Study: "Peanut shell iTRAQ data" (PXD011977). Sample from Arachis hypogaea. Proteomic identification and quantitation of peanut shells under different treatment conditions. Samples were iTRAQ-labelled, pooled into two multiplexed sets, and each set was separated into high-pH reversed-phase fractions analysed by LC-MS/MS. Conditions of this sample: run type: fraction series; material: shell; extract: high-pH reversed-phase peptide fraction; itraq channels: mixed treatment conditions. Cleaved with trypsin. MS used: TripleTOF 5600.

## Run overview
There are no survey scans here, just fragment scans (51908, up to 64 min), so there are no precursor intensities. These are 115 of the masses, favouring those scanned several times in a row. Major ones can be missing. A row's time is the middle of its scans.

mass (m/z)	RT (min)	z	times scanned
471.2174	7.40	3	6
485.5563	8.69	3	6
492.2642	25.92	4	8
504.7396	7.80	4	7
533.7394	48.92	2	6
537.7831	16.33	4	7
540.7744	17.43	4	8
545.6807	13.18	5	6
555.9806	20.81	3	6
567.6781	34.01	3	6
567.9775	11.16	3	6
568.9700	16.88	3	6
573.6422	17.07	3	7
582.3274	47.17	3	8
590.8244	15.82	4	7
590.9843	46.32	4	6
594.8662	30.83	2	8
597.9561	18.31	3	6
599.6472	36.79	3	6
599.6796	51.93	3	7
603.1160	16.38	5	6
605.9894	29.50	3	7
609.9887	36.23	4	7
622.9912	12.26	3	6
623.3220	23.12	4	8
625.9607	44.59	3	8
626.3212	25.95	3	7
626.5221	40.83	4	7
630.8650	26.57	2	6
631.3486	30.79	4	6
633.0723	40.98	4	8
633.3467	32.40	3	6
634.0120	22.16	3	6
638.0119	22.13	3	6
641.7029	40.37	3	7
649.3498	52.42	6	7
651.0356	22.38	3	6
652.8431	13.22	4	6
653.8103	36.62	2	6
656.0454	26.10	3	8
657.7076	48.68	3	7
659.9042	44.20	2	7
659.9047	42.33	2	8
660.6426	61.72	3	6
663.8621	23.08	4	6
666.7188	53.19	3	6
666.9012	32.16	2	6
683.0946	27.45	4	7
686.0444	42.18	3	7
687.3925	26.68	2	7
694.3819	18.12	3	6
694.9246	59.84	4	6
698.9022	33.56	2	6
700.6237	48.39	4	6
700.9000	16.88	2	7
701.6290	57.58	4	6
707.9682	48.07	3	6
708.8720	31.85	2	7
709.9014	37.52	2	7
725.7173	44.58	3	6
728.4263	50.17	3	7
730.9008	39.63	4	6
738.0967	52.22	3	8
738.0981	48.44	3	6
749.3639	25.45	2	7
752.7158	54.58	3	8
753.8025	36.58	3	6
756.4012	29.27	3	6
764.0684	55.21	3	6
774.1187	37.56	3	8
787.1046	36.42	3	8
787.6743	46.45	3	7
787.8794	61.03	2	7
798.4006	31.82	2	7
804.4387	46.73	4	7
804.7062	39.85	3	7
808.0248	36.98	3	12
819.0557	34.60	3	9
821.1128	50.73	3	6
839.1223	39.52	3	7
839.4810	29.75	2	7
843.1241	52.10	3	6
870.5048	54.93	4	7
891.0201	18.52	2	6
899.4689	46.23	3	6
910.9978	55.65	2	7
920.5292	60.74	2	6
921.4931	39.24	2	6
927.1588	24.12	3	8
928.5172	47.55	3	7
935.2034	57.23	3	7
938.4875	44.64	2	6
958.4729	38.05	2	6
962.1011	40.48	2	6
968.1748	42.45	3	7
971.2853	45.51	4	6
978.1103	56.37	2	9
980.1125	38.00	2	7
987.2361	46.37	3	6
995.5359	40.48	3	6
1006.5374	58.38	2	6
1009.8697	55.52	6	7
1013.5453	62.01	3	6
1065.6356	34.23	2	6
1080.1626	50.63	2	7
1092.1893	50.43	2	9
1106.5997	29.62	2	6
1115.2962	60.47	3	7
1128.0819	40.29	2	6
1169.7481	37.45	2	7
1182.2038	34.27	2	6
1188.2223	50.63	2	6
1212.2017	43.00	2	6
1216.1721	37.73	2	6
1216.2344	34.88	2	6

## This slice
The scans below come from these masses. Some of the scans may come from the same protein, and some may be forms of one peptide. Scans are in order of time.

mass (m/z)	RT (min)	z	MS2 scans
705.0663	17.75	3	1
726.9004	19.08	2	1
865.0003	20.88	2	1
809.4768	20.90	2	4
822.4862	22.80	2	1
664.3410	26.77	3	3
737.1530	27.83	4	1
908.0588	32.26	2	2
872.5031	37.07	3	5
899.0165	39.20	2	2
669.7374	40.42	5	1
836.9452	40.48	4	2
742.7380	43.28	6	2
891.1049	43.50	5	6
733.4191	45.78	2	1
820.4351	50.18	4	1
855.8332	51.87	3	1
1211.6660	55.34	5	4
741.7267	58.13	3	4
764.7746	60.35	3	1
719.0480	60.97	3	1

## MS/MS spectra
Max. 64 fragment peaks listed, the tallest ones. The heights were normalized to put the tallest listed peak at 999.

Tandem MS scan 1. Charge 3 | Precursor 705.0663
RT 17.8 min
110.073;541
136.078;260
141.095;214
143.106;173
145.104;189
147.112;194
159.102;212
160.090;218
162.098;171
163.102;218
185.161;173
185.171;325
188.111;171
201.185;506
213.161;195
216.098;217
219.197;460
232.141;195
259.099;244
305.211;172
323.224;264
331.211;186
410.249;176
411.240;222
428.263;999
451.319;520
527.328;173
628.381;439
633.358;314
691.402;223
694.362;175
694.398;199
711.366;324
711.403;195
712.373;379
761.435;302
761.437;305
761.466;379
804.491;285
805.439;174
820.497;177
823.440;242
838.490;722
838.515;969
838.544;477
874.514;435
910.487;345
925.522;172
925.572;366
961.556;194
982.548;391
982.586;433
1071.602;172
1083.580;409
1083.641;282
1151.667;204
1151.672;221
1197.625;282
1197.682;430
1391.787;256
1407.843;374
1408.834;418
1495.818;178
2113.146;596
Peptide matches: {"(itraq8)-GWRVLNTGSPITVPVGR": 0.99}
Protein: ATP synthase subunit beta (Ahy_B09g099922, A0A444XW75)
Peaks accounted for: 232.141: y2; 331.211: y3; 428.263: y4; 527.328: y5; 628.381: y6; 838.515: y8; 982.586: y10; 1197.682: y12; 411.240: y4-NH3; 820.497: y8-H2O; 1391.787: y14-H2O; 961.556: b16-NH3^2+; 305.211: tag ion

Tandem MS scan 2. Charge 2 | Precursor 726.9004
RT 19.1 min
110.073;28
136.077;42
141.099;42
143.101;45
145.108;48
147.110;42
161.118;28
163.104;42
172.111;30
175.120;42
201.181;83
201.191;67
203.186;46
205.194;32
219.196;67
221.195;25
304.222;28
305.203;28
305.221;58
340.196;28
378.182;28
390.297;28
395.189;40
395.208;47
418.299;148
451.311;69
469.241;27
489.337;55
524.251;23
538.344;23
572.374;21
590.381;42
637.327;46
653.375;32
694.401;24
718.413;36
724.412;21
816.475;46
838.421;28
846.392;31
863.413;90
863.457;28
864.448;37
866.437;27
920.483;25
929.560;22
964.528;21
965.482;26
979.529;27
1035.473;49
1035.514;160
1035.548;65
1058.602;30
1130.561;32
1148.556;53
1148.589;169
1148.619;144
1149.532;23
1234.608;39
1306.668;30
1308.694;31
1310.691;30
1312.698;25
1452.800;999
Peptide matches: {"(itraq8)-LATPELEYGR": 0.99}
Protein: phosphoenolpyruvate carboxylase (Ahy_A03g014768, A0A445DYI0)
Peaks accounted for: 175.120: y1; 395.208: y3; 524.251: y4; 637.327: y5; 863.413: y7; 1035.514: y9; 418.299: b1; 489.337: b2; 590.381: b3; 816.475: b5; 929.560: b6; 1058.602: b7; 378.182: y3-NH3; 846.392: y7-NH3; 572.374: b3-H2O; 390.297: a1; 1452.800: prec; 136.077: immonium Y

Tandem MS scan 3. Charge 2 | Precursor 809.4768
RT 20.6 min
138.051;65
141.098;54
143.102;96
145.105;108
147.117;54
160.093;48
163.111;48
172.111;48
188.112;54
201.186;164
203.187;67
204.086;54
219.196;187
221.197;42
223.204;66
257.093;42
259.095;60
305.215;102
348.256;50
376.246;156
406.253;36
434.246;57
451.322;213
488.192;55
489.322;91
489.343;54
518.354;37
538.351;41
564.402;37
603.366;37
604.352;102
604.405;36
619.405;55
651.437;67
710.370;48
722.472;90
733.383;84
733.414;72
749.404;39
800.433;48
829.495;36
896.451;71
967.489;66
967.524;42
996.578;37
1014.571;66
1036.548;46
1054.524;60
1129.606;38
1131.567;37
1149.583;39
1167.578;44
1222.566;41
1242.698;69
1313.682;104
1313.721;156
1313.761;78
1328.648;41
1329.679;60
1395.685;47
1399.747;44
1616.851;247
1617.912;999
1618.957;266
Peptide matches: {"(itraq8)-AIDEYASLK(itraq8)": 0.99}
Protein: 26S proteasome non-ATPase regulatory subunit 1 homolog (Ahy_B03g062436, A0A444ZUD7)
Peaks accounted for: 451.322: y1; 564.402: y2; 651.437: y3; 722.472: y4; 1014.571: y6; 1129.606: y7; 1242.698: y8; 376.246: b1; 489.343: b2; 604.352: b3; 733.414: b4; 896.451: b5; 967.489: b6; 1054.524: b7; 996.578: y6-H2O; 348.256: a1; 305.215: tag ion

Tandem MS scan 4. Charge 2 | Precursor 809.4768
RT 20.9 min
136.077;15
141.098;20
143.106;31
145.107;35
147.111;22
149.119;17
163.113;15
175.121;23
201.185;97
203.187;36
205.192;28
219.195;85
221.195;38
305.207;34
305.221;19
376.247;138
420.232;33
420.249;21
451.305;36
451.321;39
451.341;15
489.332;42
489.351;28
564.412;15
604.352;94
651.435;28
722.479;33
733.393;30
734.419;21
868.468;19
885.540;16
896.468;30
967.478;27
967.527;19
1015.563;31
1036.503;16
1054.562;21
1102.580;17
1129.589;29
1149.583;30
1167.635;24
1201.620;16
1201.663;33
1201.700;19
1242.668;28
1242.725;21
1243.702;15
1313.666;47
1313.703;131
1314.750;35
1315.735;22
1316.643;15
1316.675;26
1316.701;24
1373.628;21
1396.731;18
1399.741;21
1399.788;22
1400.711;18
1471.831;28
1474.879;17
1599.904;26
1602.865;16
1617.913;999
Same precursor as scan 3 and at about the same time. The peaks in common include scan 3's b2, b3, b5, y1, y2, y3, y4 and y7.
Peptide matches: {"(itraq8)-AIDEYASLK(itraq8)": 0.99}
Protein: 26S proteasome non-ATPase regulatory subunit 1 homolog (Ahy_B03g062436, A0A444ZUD7)
Peaks accounted for: 451.321: y1; 564.412: y2; 651.435: y3; 722.479: y4; 885.540: y5; 1129.589: y7; 1242.668: y8; 376.247: b1; 489.332: b2; 604.352: b3; 733.393: b4; 896.468: b5; 1167.635: b8; 868.468: a5; 136.077: immonium Y

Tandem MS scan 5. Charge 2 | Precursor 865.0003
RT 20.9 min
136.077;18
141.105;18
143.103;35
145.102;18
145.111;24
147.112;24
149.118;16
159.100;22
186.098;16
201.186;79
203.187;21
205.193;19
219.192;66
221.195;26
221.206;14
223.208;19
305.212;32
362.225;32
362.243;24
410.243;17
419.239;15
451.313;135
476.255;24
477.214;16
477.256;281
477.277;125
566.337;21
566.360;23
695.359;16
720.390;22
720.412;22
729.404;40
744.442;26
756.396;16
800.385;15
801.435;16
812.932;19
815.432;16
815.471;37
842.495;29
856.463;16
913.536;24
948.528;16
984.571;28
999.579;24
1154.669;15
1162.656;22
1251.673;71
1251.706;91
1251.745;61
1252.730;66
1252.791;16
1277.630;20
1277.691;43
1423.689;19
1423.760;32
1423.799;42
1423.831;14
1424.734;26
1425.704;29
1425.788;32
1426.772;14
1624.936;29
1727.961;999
Peptide matches: {"(itraq8)-GDPGIAALYDK(itraq8) at M+1": 0.99}
Protein: phosphoenolpyruvate carboxylase (Ahy_A03g014768, A0A445DYI0)
Peaks accounted for: 451.313: y1; 566.337: y2; 729.404: y3; 842.495: y4; 913.536: y5; 984.571: y6; 1154.669: y8; 1251.706: y9; 477.256: b2; 815.471: b6; 999.579: b8; 1162.656: b9; 1277.691: b10; 410.243: int. PGIAA; 136.077: immonium Y; 305.212: tag ion

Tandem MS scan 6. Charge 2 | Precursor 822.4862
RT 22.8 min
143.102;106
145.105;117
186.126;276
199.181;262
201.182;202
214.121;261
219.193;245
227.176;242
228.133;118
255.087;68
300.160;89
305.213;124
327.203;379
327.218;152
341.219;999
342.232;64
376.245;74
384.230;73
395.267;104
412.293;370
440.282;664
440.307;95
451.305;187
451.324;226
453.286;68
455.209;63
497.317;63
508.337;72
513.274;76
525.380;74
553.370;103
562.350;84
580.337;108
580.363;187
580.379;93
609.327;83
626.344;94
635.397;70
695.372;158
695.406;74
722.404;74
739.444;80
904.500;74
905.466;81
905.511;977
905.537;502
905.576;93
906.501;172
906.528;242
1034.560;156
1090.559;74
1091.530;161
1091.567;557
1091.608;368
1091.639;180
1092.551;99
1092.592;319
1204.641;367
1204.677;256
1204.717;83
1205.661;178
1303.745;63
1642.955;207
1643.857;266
Peptide matches: {"IINVIGEPIDEK(itraq8)": 0.99}
Protein: ATP synthase subunit beta (Ahy_B09g099922, A0A444XW75)
Peaks accounted for: 451.324: y1; 580.363: y2; 905.537: y5; 1034.560: y6; 1091.608: y7; 1204.677: y8; 1303.745: y9; 227.176: b2; 341.219: b3; 440.282: b4; 553.370: b5; 739.444: b7; 562.350: y2-H2O; 722.404: b7-NH3; 199.181: a2; 412.293: a4; 525.380: a5; 327.203: int. INV; 305.213: tag ion

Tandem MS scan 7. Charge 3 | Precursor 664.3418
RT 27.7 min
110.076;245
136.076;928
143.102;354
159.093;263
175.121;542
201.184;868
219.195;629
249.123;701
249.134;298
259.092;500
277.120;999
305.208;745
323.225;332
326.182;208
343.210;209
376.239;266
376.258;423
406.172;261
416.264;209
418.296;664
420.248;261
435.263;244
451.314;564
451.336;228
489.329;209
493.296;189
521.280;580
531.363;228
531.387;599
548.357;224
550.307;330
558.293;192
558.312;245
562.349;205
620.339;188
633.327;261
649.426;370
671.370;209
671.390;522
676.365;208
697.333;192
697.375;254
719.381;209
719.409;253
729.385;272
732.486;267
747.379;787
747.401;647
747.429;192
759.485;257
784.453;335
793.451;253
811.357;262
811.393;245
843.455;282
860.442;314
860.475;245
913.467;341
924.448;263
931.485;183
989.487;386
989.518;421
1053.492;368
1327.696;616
Peptide matches: {"(itraq8)-SEPEPSFEILTNPAR": 0.99}
Protein: 26S proteasome non-ATPase regulatory subunit 1 homolog (Ahy_B03g062436, A0A444ZUD7)
Peaks accounted for: 175.121: y1; 343.210: y3; 558.293: y5; 671.390: y6; 784.453: y7; 521.280: b2; 747.379: b4; 931.485: b6; 326.182: y3-NH3; 729.385: b4-H2O; 913.467: b6-H2O; 493.296: a2

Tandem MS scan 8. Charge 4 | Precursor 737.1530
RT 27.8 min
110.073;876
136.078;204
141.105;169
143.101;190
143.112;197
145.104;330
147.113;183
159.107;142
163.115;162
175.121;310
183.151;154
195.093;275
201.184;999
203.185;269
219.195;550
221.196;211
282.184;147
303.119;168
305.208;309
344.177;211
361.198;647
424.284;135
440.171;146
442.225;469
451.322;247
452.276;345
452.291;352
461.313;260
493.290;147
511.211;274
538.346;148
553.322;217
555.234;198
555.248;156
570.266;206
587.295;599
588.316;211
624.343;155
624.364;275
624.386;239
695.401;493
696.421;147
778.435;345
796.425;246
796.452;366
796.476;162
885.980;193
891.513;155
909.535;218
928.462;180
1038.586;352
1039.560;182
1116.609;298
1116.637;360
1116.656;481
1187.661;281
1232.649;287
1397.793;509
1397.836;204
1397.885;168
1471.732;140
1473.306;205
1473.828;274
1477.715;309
Peptide matches: {"(itraq8)-FTAATLEHGMNAPIAPK(itraq8)PEWR": 0.99}
Protein: a variant or close relative of phosphoenolpyruvate carboxylase (Ahy_A03g014768, A0A445DYI0)
Peaks accounted for: 175.121: y1; 361.198: y2; 587.295: y4; 1116.656: y6; 1187.661: y7; 1397.836: y9; 885.980: y13^2+; 452.276: b1; 553.322: b2; 624.364: b3; 695.401: b4; 796.452: b5; 909.535: b6; 1038.586: b7; 588.316: b8^2+; 1232.649: b9; 1477.715: b11; 344.177: y2-NH3; 570.266: y4-NH3; 778.435: b5-H2O; 891.513: b6-H2O; 424.284: a1; 440.171: int. HGMN; 110.073: immonium H

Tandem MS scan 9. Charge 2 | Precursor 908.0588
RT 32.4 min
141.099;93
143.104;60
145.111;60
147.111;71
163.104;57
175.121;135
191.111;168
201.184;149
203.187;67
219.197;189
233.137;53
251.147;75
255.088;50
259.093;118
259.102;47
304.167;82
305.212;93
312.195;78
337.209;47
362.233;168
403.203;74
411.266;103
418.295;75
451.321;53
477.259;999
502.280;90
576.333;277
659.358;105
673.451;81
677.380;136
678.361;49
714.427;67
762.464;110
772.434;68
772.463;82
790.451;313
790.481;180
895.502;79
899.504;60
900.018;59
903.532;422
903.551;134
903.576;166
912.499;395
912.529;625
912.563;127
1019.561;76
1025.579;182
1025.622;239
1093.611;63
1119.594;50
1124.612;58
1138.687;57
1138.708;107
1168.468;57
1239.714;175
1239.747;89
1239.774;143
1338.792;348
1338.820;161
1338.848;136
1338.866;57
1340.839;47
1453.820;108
Peptide matches: {"(itraq8)-GDVTILPTLVVNNR": 0.99}
Protein: EGF-like domain-containing protein (Ahy_A09g042227, A0A445BF67)
Peaks accounted for: 175.121: y1; 403.203: y3; 502.280: y4; 714.427: y6; 912.529: y8; 1025.622: y9; 1138.687: y10; 1239.747: y11; 1338.820: y12; 1453.820: y13; 362.233: b1; 477.259: b2; 576.333: b3; 677.380: b4; 790.451: b5; 903.551: b6; 895.502: y8-NH3; 659.358: b4-H2O; 772.463: b5-H2O; 762.464: a5; 312.195: int. LPT; 305.212: tag ion

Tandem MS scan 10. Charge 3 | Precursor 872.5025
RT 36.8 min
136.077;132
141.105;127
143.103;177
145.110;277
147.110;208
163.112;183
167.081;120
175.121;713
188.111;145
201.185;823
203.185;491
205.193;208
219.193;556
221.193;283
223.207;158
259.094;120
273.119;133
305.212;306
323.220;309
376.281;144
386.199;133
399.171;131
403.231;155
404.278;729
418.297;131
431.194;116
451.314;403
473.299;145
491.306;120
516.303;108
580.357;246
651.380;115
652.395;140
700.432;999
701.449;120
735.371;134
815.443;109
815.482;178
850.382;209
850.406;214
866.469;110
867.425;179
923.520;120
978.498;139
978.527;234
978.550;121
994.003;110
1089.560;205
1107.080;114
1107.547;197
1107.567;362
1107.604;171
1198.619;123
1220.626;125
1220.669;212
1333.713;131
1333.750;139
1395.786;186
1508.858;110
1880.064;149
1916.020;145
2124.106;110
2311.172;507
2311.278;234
Peptide matches: {"(itraq8)-VSEDDK(itraq8)LIEYDALLLDR": 0.99}
Protein: phosphoenolpyruvate carboxylase (Ahy_A03g014768, A0A445DYI0)
Peaks accounted for: 175.121: y1; 403.231: y3; 700.432: y6; 978.527: y8; 1107.567: y9; 1220.669: y10; 1333.750: y11; 404.278: b1; 491.306: b2; 735.371: b4; 850.406: b5; 1395.786: b7; 1508.858: b8; 1916.020: b11; 273.119: y2-NH3; 386.199: y3-NH3; 1089.560: y9-H2O; 473.299: b2-H2O; 376.281: a1; 866.469: prec-H2O^3+; 136.077: immonium Y; 305.212: tag ion

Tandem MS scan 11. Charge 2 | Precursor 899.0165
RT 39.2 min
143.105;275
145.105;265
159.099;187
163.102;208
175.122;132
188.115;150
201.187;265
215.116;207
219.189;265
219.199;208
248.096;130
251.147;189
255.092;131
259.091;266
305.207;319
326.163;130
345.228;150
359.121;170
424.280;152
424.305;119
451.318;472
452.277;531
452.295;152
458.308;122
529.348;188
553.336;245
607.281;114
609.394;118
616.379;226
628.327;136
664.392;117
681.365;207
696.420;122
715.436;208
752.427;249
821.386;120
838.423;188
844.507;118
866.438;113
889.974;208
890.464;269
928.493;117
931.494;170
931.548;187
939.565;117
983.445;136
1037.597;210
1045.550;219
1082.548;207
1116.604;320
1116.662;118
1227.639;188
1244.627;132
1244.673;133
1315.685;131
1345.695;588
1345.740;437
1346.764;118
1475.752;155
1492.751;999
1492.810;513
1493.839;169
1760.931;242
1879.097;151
Peptide matches: {"(itraq8)-FTQANSEVSALLGR": 0.99}
Protein: ATP synthase subunit beta (Ahy_B09g099922, A0A444XW75)
Peaks accounted for: 175.122: y1; 345.228: y3; 458.308: y4; 529.348: y5; 616.379: y6; 715.436: y7; 1045.550: y10; 1116.604: y11; 1244.673: y12; 1345.695: y13; 452.277: b1; 553.336: b2; 752.427: b4; 1082.548: b7; 215.116: y2-NH3; 1227.639: y12-NH3; 424.280: a1; 889.974: prec-H2O^2+; 890.464: prec-NH3^2+

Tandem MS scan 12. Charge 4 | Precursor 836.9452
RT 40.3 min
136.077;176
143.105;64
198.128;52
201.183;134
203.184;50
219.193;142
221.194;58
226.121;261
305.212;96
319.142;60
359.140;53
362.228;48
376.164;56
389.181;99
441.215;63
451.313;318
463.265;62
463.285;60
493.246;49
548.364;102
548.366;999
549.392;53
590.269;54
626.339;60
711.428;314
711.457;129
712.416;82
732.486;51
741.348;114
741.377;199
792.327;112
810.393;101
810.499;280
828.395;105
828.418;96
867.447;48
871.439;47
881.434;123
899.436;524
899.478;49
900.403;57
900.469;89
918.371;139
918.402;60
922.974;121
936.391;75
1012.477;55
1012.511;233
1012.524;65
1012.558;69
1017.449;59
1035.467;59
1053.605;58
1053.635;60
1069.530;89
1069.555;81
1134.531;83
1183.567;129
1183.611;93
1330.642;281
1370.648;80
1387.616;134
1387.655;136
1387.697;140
Peptide matches: {"(itraq8)-GTYDSAIGNFGIPQYGGSMAGSVVYPK(itraq8)": 0.99}
Protein: EGF-like domain-containing protein (Ahy_A09g042227, A0A445BF67)
Peaks accounted for: 451.313: y1; 548.366: y2; 711.428: y3; 810.499: y4; 1053.635: y7; 922.974: y15^2+; 362.228: b1; 463.285: b2; 626.339: b3; 741.377: b4; 828.395: b5; 899.436: b6; 1012.524: b7; 1069.555: b8; 1183.611: b9; 1330.642: b10; 1387.697: b11; 810.393: b5-H2O; 881.434: b6-H2O; 1370.648: b11-NH3; 871.439: a6; 389.181: int. PQY; 136.077: immonium Y; 305.212: tag ion

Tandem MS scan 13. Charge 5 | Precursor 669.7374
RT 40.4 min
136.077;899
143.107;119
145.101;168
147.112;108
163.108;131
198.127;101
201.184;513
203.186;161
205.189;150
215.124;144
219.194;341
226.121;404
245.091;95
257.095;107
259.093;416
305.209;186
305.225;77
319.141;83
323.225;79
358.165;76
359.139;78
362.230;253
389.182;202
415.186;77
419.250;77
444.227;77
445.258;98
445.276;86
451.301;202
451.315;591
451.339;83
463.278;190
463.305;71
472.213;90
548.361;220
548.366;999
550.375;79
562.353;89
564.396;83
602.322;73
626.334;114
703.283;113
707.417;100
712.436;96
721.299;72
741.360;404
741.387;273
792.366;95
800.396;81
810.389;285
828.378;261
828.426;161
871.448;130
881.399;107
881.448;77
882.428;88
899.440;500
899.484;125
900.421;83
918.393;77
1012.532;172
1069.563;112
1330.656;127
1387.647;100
The same neutral mass as scan 12, at another charge and at about the same time. The peaks in common include that scan's b3, b4, b6, b7, b8, b10, y1 and y2.
Peptide matches: {"(itraq8)-GTYDSAIGNFGIPQYGGSMAGSVVYPK(itraq8)": 0.90}
Protein: EGF-like domain-containing protein (Ahy_A09g042227, A0A445BF67)
Peaks accounted for: 451.315: y1; 548.366: y2; 362.230: b1; 463.278: b2; 626.334: b3; 741.360: b4; 899.440: b6; 1012.532: b7; 1069.563: b8; 1330.656: b10; 1387.647: b11; 445.276: b2-H2O; 810.389: b5-H2O; 881.448: b6-H2O; 389.182: int. PQY; 136.077: immonium Y; 305.209: tag ion

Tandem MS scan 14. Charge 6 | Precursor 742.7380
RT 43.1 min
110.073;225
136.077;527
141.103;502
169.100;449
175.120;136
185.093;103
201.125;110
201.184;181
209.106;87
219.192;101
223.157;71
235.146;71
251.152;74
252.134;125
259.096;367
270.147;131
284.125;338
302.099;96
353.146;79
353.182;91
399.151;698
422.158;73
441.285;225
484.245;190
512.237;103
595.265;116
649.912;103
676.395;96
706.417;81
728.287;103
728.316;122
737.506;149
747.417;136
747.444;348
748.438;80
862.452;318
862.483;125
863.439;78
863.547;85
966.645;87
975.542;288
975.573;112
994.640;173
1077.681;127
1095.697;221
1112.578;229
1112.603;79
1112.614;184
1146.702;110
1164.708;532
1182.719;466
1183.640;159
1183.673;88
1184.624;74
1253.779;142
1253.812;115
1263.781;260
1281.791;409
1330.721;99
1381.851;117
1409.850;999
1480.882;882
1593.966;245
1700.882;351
Peptide matches: {"(itraq8)-K(itraq8)GSITSVQAIYVPADDLTDPAPATTFAHLDATTVLSR": 0.99}
Protein: ATP synthase subunit beta (Ahy_B09g099922, A0A444XW75)
Peaks accounted for: 175.120: y1; 676.395: y6; 747.444: y7; 862.452: y8; 975.542: y9; 1112.603: y10; 1183.640: y11; 1330.721: y12; 1700.882: y16; 737.506: b1; 441.285: b3^2+; 994.640: b4; 1095.697: b5; 1182.719: b6; 1281.791: b7; 1409.850: b8; 1480.882: b9; 1593.966: b10; 863.547: b3-H2O; 1077.681: b5-H2O; 1164.708: b6-H2O; 1263.781: b7-H2O; 966.645: a4; 1381.851: a8; 302.099: int. ADD; 399.151: int. PADD; 110.073: immonium H; 136.077: immonium Y

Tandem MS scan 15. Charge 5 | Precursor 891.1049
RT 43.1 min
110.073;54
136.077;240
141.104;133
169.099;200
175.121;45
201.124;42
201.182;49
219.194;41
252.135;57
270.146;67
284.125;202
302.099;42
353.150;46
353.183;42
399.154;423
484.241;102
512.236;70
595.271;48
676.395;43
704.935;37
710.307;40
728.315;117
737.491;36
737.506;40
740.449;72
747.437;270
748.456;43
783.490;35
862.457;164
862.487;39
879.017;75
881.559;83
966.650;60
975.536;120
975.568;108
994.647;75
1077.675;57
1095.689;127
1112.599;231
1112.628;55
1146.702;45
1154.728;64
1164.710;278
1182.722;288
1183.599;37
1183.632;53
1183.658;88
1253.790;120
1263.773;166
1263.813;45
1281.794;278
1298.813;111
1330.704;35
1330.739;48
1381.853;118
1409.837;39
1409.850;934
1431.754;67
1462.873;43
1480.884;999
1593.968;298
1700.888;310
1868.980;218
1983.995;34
Same neutral mass as scan 14, at another charge and at about the same time. The peaks in common include that scan's y6, y7, y8, y9, y10, y11, y12 and y16.
Peptide matches: {"(itraq8)-K(itraq8)GSITSVQAIYVPADDLTDPAPATTFAHLDATTVLSR": 0.99}
Protein: ATP synthase subunit beta (Ahy_B09g099922, A0A444XW75)
Peaks accounted for: 175.121: y1; 676.395: y6; 747.437: y7; 862.457: y8; 975.536: y9; 1112.599: y10; 1183.632: y11; 1330.704: y12; 1431.754: y13; 1700.888: y16; 1868.980: y18; 1983.995: y19; 737.506: b1; 881.559: b3; 994.647: b4; 1095.689: b5; 1182.722: b6; 1281.794: b7; 1409.850: b8; 1480.884: b9; 1593.968: b10; 879.017: b11^2+; 1077.675: b5-H2O; 1164.710: b6-H2O; 1263.773: b7-H2O; 1462.873: b9-H2O; 966.650: a4; 1154.728: a6; 1253.790: a7; 1381.853: a8; 201.124: int. SI; 302.099: int. ADD; 110.073: immonium H; 136.077: immonium Y

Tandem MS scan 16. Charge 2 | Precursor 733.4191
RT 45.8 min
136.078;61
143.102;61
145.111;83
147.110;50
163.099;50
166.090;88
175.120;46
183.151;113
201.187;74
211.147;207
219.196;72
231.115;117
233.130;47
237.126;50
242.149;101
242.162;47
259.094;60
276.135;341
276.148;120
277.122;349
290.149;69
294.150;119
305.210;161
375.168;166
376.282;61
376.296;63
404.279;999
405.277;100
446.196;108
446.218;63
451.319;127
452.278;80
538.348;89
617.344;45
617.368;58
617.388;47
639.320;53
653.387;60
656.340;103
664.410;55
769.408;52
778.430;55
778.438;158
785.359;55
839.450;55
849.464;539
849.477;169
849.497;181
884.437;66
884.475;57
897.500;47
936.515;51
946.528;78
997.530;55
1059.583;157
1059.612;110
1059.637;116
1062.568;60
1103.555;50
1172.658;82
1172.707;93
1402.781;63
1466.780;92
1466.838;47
Peptide matches: {"(itraq8)-VPYNAPLIQF": 0.99}
Protein: phosphoenolpyruvate carboxylase (Ahy_A03g014768, A0A445DYI0)
Peaks accounted for: 294.150: y2; 617.368: y5; 1062.568: y9; 404.279: b1; 664.410: b3; 778.438: b4; 849.477: b5; 946.528: b6; 1059.612: b7; 1172.707: b8; 276.135: y2-H2O; 277.122: y2-NH3; 376.282: a1; 375.168: int. PYN; 656.340: int. PYNAPL; 136.078: immonium Y

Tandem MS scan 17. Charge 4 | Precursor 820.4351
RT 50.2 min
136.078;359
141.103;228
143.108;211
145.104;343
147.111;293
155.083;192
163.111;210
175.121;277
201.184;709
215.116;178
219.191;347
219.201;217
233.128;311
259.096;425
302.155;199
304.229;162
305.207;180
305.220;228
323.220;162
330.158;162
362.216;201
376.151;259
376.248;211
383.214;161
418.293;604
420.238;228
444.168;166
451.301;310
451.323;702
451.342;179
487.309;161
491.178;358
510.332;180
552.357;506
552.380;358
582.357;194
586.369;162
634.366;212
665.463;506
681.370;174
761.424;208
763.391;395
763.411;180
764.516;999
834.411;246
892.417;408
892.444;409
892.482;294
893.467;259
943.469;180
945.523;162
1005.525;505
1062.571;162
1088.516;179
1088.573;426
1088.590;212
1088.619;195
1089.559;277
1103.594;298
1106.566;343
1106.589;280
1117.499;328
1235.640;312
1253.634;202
Peptide matches: {"(itraq8)-ISEEEITFLTGGDDPYDDNVVLTK(itraq8)": 0.90}
Protein: fructokinase (Ahy_B05g074113, A0A444YXX5)
Peaks accounted for: 451.323: y1; 552.357: y2; 764.516: y4; 418.293: b1; 634.366: b3; 763.411: b4; 892.444: b5; 1005.525: b6; 1106.589: b7; 1253.634: b8; 487.309: b2-H2O; 1088.573: b7-H2O; 1235.640: b8-H2O; 444.168: int. DDNV; 136.078: immonium Y

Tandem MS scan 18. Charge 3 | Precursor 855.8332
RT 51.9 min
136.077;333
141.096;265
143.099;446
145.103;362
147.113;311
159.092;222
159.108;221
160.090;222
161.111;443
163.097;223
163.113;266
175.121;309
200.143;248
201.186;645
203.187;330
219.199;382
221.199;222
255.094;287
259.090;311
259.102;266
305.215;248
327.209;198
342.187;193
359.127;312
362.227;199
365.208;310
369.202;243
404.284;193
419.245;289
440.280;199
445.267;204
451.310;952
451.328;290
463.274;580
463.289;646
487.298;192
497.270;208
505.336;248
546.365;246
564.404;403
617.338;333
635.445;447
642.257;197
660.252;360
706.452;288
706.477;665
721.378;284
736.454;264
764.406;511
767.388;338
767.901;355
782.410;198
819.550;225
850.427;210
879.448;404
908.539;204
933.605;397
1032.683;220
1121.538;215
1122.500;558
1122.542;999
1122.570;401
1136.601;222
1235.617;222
Peptide matches: {"(itraq8)-GTPGFN(deam)GADLANLVNIAAIK(itraq8)": 0.95}
Protein: AAA+ ATPase domain-containing protein (Ahy_B06g085269, A0A444YU04)
Peaks accounted for: 451.310: y1; 564.404: y2; 635.445: y3; 706.477: y4; 819.550: y5; 933.605: y6; 1032.683: y7; 362.227: b1; 463.289: b2; 879.448: b6; 1122.542: b9; 1235.617: b10; 445.267: b2-H2O; 305.215: tag ion

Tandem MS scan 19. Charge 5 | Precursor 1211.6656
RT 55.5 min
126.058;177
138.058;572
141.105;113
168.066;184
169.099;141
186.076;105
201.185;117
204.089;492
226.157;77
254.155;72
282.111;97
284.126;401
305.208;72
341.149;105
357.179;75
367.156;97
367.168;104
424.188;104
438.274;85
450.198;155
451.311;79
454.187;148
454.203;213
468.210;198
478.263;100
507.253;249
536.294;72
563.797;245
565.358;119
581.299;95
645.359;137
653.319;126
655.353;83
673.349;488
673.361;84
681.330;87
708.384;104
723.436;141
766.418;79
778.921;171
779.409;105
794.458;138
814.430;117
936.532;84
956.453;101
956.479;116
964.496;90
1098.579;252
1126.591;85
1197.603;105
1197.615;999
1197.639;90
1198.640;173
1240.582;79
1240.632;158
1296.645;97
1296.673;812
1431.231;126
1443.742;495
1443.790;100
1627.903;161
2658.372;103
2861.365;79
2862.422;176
Peptide matches: no confident match

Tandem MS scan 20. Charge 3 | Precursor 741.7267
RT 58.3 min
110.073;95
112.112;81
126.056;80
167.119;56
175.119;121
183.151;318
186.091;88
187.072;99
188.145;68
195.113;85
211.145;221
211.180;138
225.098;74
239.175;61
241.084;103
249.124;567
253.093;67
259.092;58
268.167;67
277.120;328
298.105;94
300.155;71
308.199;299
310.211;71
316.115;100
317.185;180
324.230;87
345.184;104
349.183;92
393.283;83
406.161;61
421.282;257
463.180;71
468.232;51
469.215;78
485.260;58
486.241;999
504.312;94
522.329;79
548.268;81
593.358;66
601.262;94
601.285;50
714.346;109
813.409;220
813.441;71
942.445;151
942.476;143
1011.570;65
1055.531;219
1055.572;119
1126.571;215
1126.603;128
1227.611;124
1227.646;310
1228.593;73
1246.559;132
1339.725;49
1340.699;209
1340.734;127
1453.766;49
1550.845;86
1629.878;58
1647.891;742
Peptide matches: {"FEEGLPPILTALEVLDHSSR": 0.99}
Protein: ATP synthase subunit beta (Ahy_B09g099922, A0A444XW75)
Peaks accounted for: 175.119: y1; 349.183: y3; 486.241: y4; 601.262: y5; 714.346: y6; 813.409: y7; 942.476: y8; 1055.531: y9; 1126.571: y10; 1227.646: y11; 1340.734: y12; 1550.845: y14; 1647.891: y15; 277.120: b2; 406.161: b3; 463.180: b4; 468.232: y4-H2O; 469.215: y4-NH3; 1629.878: y15-H2O; 249.124: a2; 167.119: int. PP-CO; 187.072: int. EG; 195.113: int. PP; 211.145: int. LP; 225.098: int. HS; 253.093: int. DH; 259.092: int. EE; 268.167: int. GLP; 298.105: int. EEG-H2O; 300.155: int. EGL; 316.115: int. EEG; 324.230: int. PIL; 421.282: int. LPPI; 522.329: int. PPILT; 110.073: immonium H

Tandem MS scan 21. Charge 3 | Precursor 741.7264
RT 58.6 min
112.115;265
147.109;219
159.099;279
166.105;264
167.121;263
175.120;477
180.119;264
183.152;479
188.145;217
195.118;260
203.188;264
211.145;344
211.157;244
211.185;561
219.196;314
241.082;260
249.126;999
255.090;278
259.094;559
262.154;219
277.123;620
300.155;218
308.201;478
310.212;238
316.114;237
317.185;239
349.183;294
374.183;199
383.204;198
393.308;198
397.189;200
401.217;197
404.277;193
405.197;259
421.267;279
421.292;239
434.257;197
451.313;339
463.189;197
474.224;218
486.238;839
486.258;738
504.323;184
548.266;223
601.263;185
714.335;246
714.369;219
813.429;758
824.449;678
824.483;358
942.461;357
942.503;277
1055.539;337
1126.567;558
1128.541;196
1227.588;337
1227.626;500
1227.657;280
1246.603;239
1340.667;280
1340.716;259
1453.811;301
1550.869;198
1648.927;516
Same precursor as scan 20 and at about the same time. The peaks in common include scan 20's y4, y5, y8, y9, y10, y11, y12 and y14.
Peptide matches: {"FEEGLPPILTALEVLDHSSR": 0.99}
Protein: ATP synthase subunit beta (Ahy_B09g099922, A0A444XW75)
Peaks accounted for: 175.120: y1; 262.154: y2; 349.183: y3; 486.238: y4; 601.263: y5; 813.429: y7; 942.461: y8; 1055.539: y9; 1126.567: y10; 1227.626: y11; 1340.716: y12; 1453.811: y13; 1550.869: y14; 824.449: y15^2+; 277.123: b2; 463.189: b4; 249.126: a2; 300.155: int. EGL; 316.114: int. EEG

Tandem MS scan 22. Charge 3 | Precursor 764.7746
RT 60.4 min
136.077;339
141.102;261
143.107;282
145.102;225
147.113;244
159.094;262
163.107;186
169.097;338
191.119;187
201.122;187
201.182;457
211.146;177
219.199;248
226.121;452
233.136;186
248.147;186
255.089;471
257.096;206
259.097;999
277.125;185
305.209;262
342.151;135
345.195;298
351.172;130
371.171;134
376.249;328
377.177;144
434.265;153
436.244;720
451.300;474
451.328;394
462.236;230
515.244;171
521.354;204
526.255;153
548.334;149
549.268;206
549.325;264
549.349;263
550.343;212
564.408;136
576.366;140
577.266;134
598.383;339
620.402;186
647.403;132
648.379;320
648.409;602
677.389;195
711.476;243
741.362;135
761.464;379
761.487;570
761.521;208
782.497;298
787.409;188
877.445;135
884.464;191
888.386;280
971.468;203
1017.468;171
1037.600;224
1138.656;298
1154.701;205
Peptide matches: {"(itraq8)-MLVLFETPAGFALFK(itraq8)": 0.99}
Protein: Nop domain-containing protein (Ahy_A03g016320, A0A445E2V1)
Peaks accounted for: 598.383: y2; 711.476: y3; 782.497: y4; 1154.701: y8; 648.409: b3; 761.487: b4; 1037.600: b6; 1138.656: b7; 620.402: a3

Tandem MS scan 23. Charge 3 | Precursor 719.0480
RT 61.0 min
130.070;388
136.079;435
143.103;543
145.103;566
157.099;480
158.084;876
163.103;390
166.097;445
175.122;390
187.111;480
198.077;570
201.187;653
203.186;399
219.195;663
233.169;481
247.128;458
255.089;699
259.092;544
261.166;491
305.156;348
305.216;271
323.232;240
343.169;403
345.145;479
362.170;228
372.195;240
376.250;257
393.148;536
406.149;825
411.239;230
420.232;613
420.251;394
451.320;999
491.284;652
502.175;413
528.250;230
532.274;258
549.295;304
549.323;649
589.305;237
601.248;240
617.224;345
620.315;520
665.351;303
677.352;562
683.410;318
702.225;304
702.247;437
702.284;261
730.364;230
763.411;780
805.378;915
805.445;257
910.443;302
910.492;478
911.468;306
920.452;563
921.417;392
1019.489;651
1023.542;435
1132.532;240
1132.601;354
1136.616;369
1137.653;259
Peptide matches: {"(itraq8)-DAEGQDVLLFVDNIFR": 0.99}
Protein: ATP synthase subunit beta (Ahy_B09g099922, A0A444XW75)
Peaks accounted for: 175.122: y1; 549.323: y4; 763.411: y6; 910.492: y7; 420.251: b1; 491.284: b2; 620.315: b3; 677.352: b4; 920.452: b6; 1019.489: b7; 1132.601: b8; 305.156: y2-NH3; 343.169: int. QDV; 305.216: tag ion

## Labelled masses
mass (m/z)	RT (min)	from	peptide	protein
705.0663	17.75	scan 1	(itraq8)-GWRVLNTGSPITVPVGR	ATP synthase subunit beta (A0A444XW75)
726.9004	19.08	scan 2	(itraq8)-LATPELEYGR	phosphoenolpyruvate carboxylase (A0A445DYI0)
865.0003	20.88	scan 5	(itraq8)-GDPGIAALYDK(itraq8) at M+1	phosphoenolpyruvate carboxylase (A0A445DYI0)
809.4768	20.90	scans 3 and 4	(itraq8)-AIDEYASLK(itraq8)	26S proteasome non-ATPase regulatory subunit 1 homolog (A0A444ZUD7)
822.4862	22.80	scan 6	IINVIGEPIDEK(itraq8)	ATP synthase subunit beta (A0A444XW75)
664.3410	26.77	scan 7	(itraq8)-SEPEPSFEILTNPAR	26S proteasome non-ATPase regulatory subunit 1 homolog (A0A444ZUD7)
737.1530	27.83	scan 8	(itraq8)-FTAATLEHGMNAPIAPK(itraq8)PEWR	a variant or close relative of phosphoenolpyruvate carboxylase (A0A445DYI0)
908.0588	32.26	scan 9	(itraq8)-GDVTILPTLVVNNR	EGF-like domain-containing protein (A0A445BF67)
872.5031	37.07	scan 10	(itraq8)-VSEDDK(itraq8)LIEYDALLLDR	phosphoenolpyruvate carboxylase (A0A445DYI0)
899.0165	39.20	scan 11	(itraq8)-FTQANSEVSALLGR	ATP synthase subunit beta (A0A444XW75)
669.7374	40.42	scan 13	(itraq8)-GTYDSAIGNFGIPQYGGSMAGSVVYPK(itraq8)	EGF-like domain-containing protein (A0A445BF67)
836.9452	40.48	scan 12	(itraq8)-GTYDSAIGNFGIPQYGGSMAGSVVYPK(itraq8)	EGF-like domain-containing protein (A0A445BF67)
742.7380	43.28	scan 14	(itraq8)-K(itraq8)GSITSVQAIYVPADDLTDPAPATTFAHLDATTVLSR	ATP synthase subunit beta (A0A444XW75)
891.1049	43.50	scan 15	(itraq8)-K(itraq8)GSITSVQAIYVPADDLTDPAPATTFAHLDATTVLSR	ATP synthase subunit beta (A0A444XW75)
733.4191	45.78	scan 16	(itraq8)-VPYNAPLIQF	phosphoenolpyruvate carboxylase (A0A445DYI0)
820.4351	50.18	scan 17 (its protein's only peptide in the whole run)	(itraq8)-ISEEEITFLTGGDDPYDDNVVLTK(itraq8)	fructokinase (A0A444YXX5) (rests on one peptide)
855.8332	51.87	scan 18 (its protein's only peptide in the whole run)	(itraq8)-GTPGFN(deam)GADLANLVNIAAIK(itraq8)	AAA+ ATPase domain-containing protein (A0A444YU04) (rests on one peptide)
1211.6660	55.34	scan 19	no label	-
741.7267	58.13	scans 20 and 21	FEEGLPPILTALEVLDHSSR	ATP synthase subunit beta (A0A444XW75)
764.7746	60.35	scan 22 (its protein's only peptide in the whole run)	(itraq8)-MLVLFETPAGFALFK(itraq8)	Nop domain-containing protein (A0A445E2V1) (rests on one peptide)
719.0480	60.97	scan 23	(itraq8)-DAEGQDVLLFVDNIFR	ATP synthase subunit beta (A0A444XW75)

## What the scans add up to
- Scans 1, 6, 11, 14, 15, 20, 21 and 23: 6 peptides of ATP synthase subunit beta (Ahy_B09g099922, A0A444XW75). These scans cover residues 104-123, 151-167, 173-184, 336-365 and 392-428 of its 570 residues.
- Scans 2, 5, 8, 10 and 16: 5 peptides of phosphoenolpyruvate carboxylase (Ahy_A03g014768, A0A445DYI0) or of its close relatives.
- Scans 3, 4 and 7: 2 peptides of 26S proteasome non-ATPase regulatory subunit 1 homolog (Ahy_B03g062436, A0A444ZUD7). These scans cover residues 135-143 and 929-943 of its 1027 residues.
- Scans 9, 12 and 13: 2 peptides of EGF-like domain-containing protein (Ahy_A09g042227, A0A445BF67). These scans cover residues 45-71 and 371-384 of its 652 residues.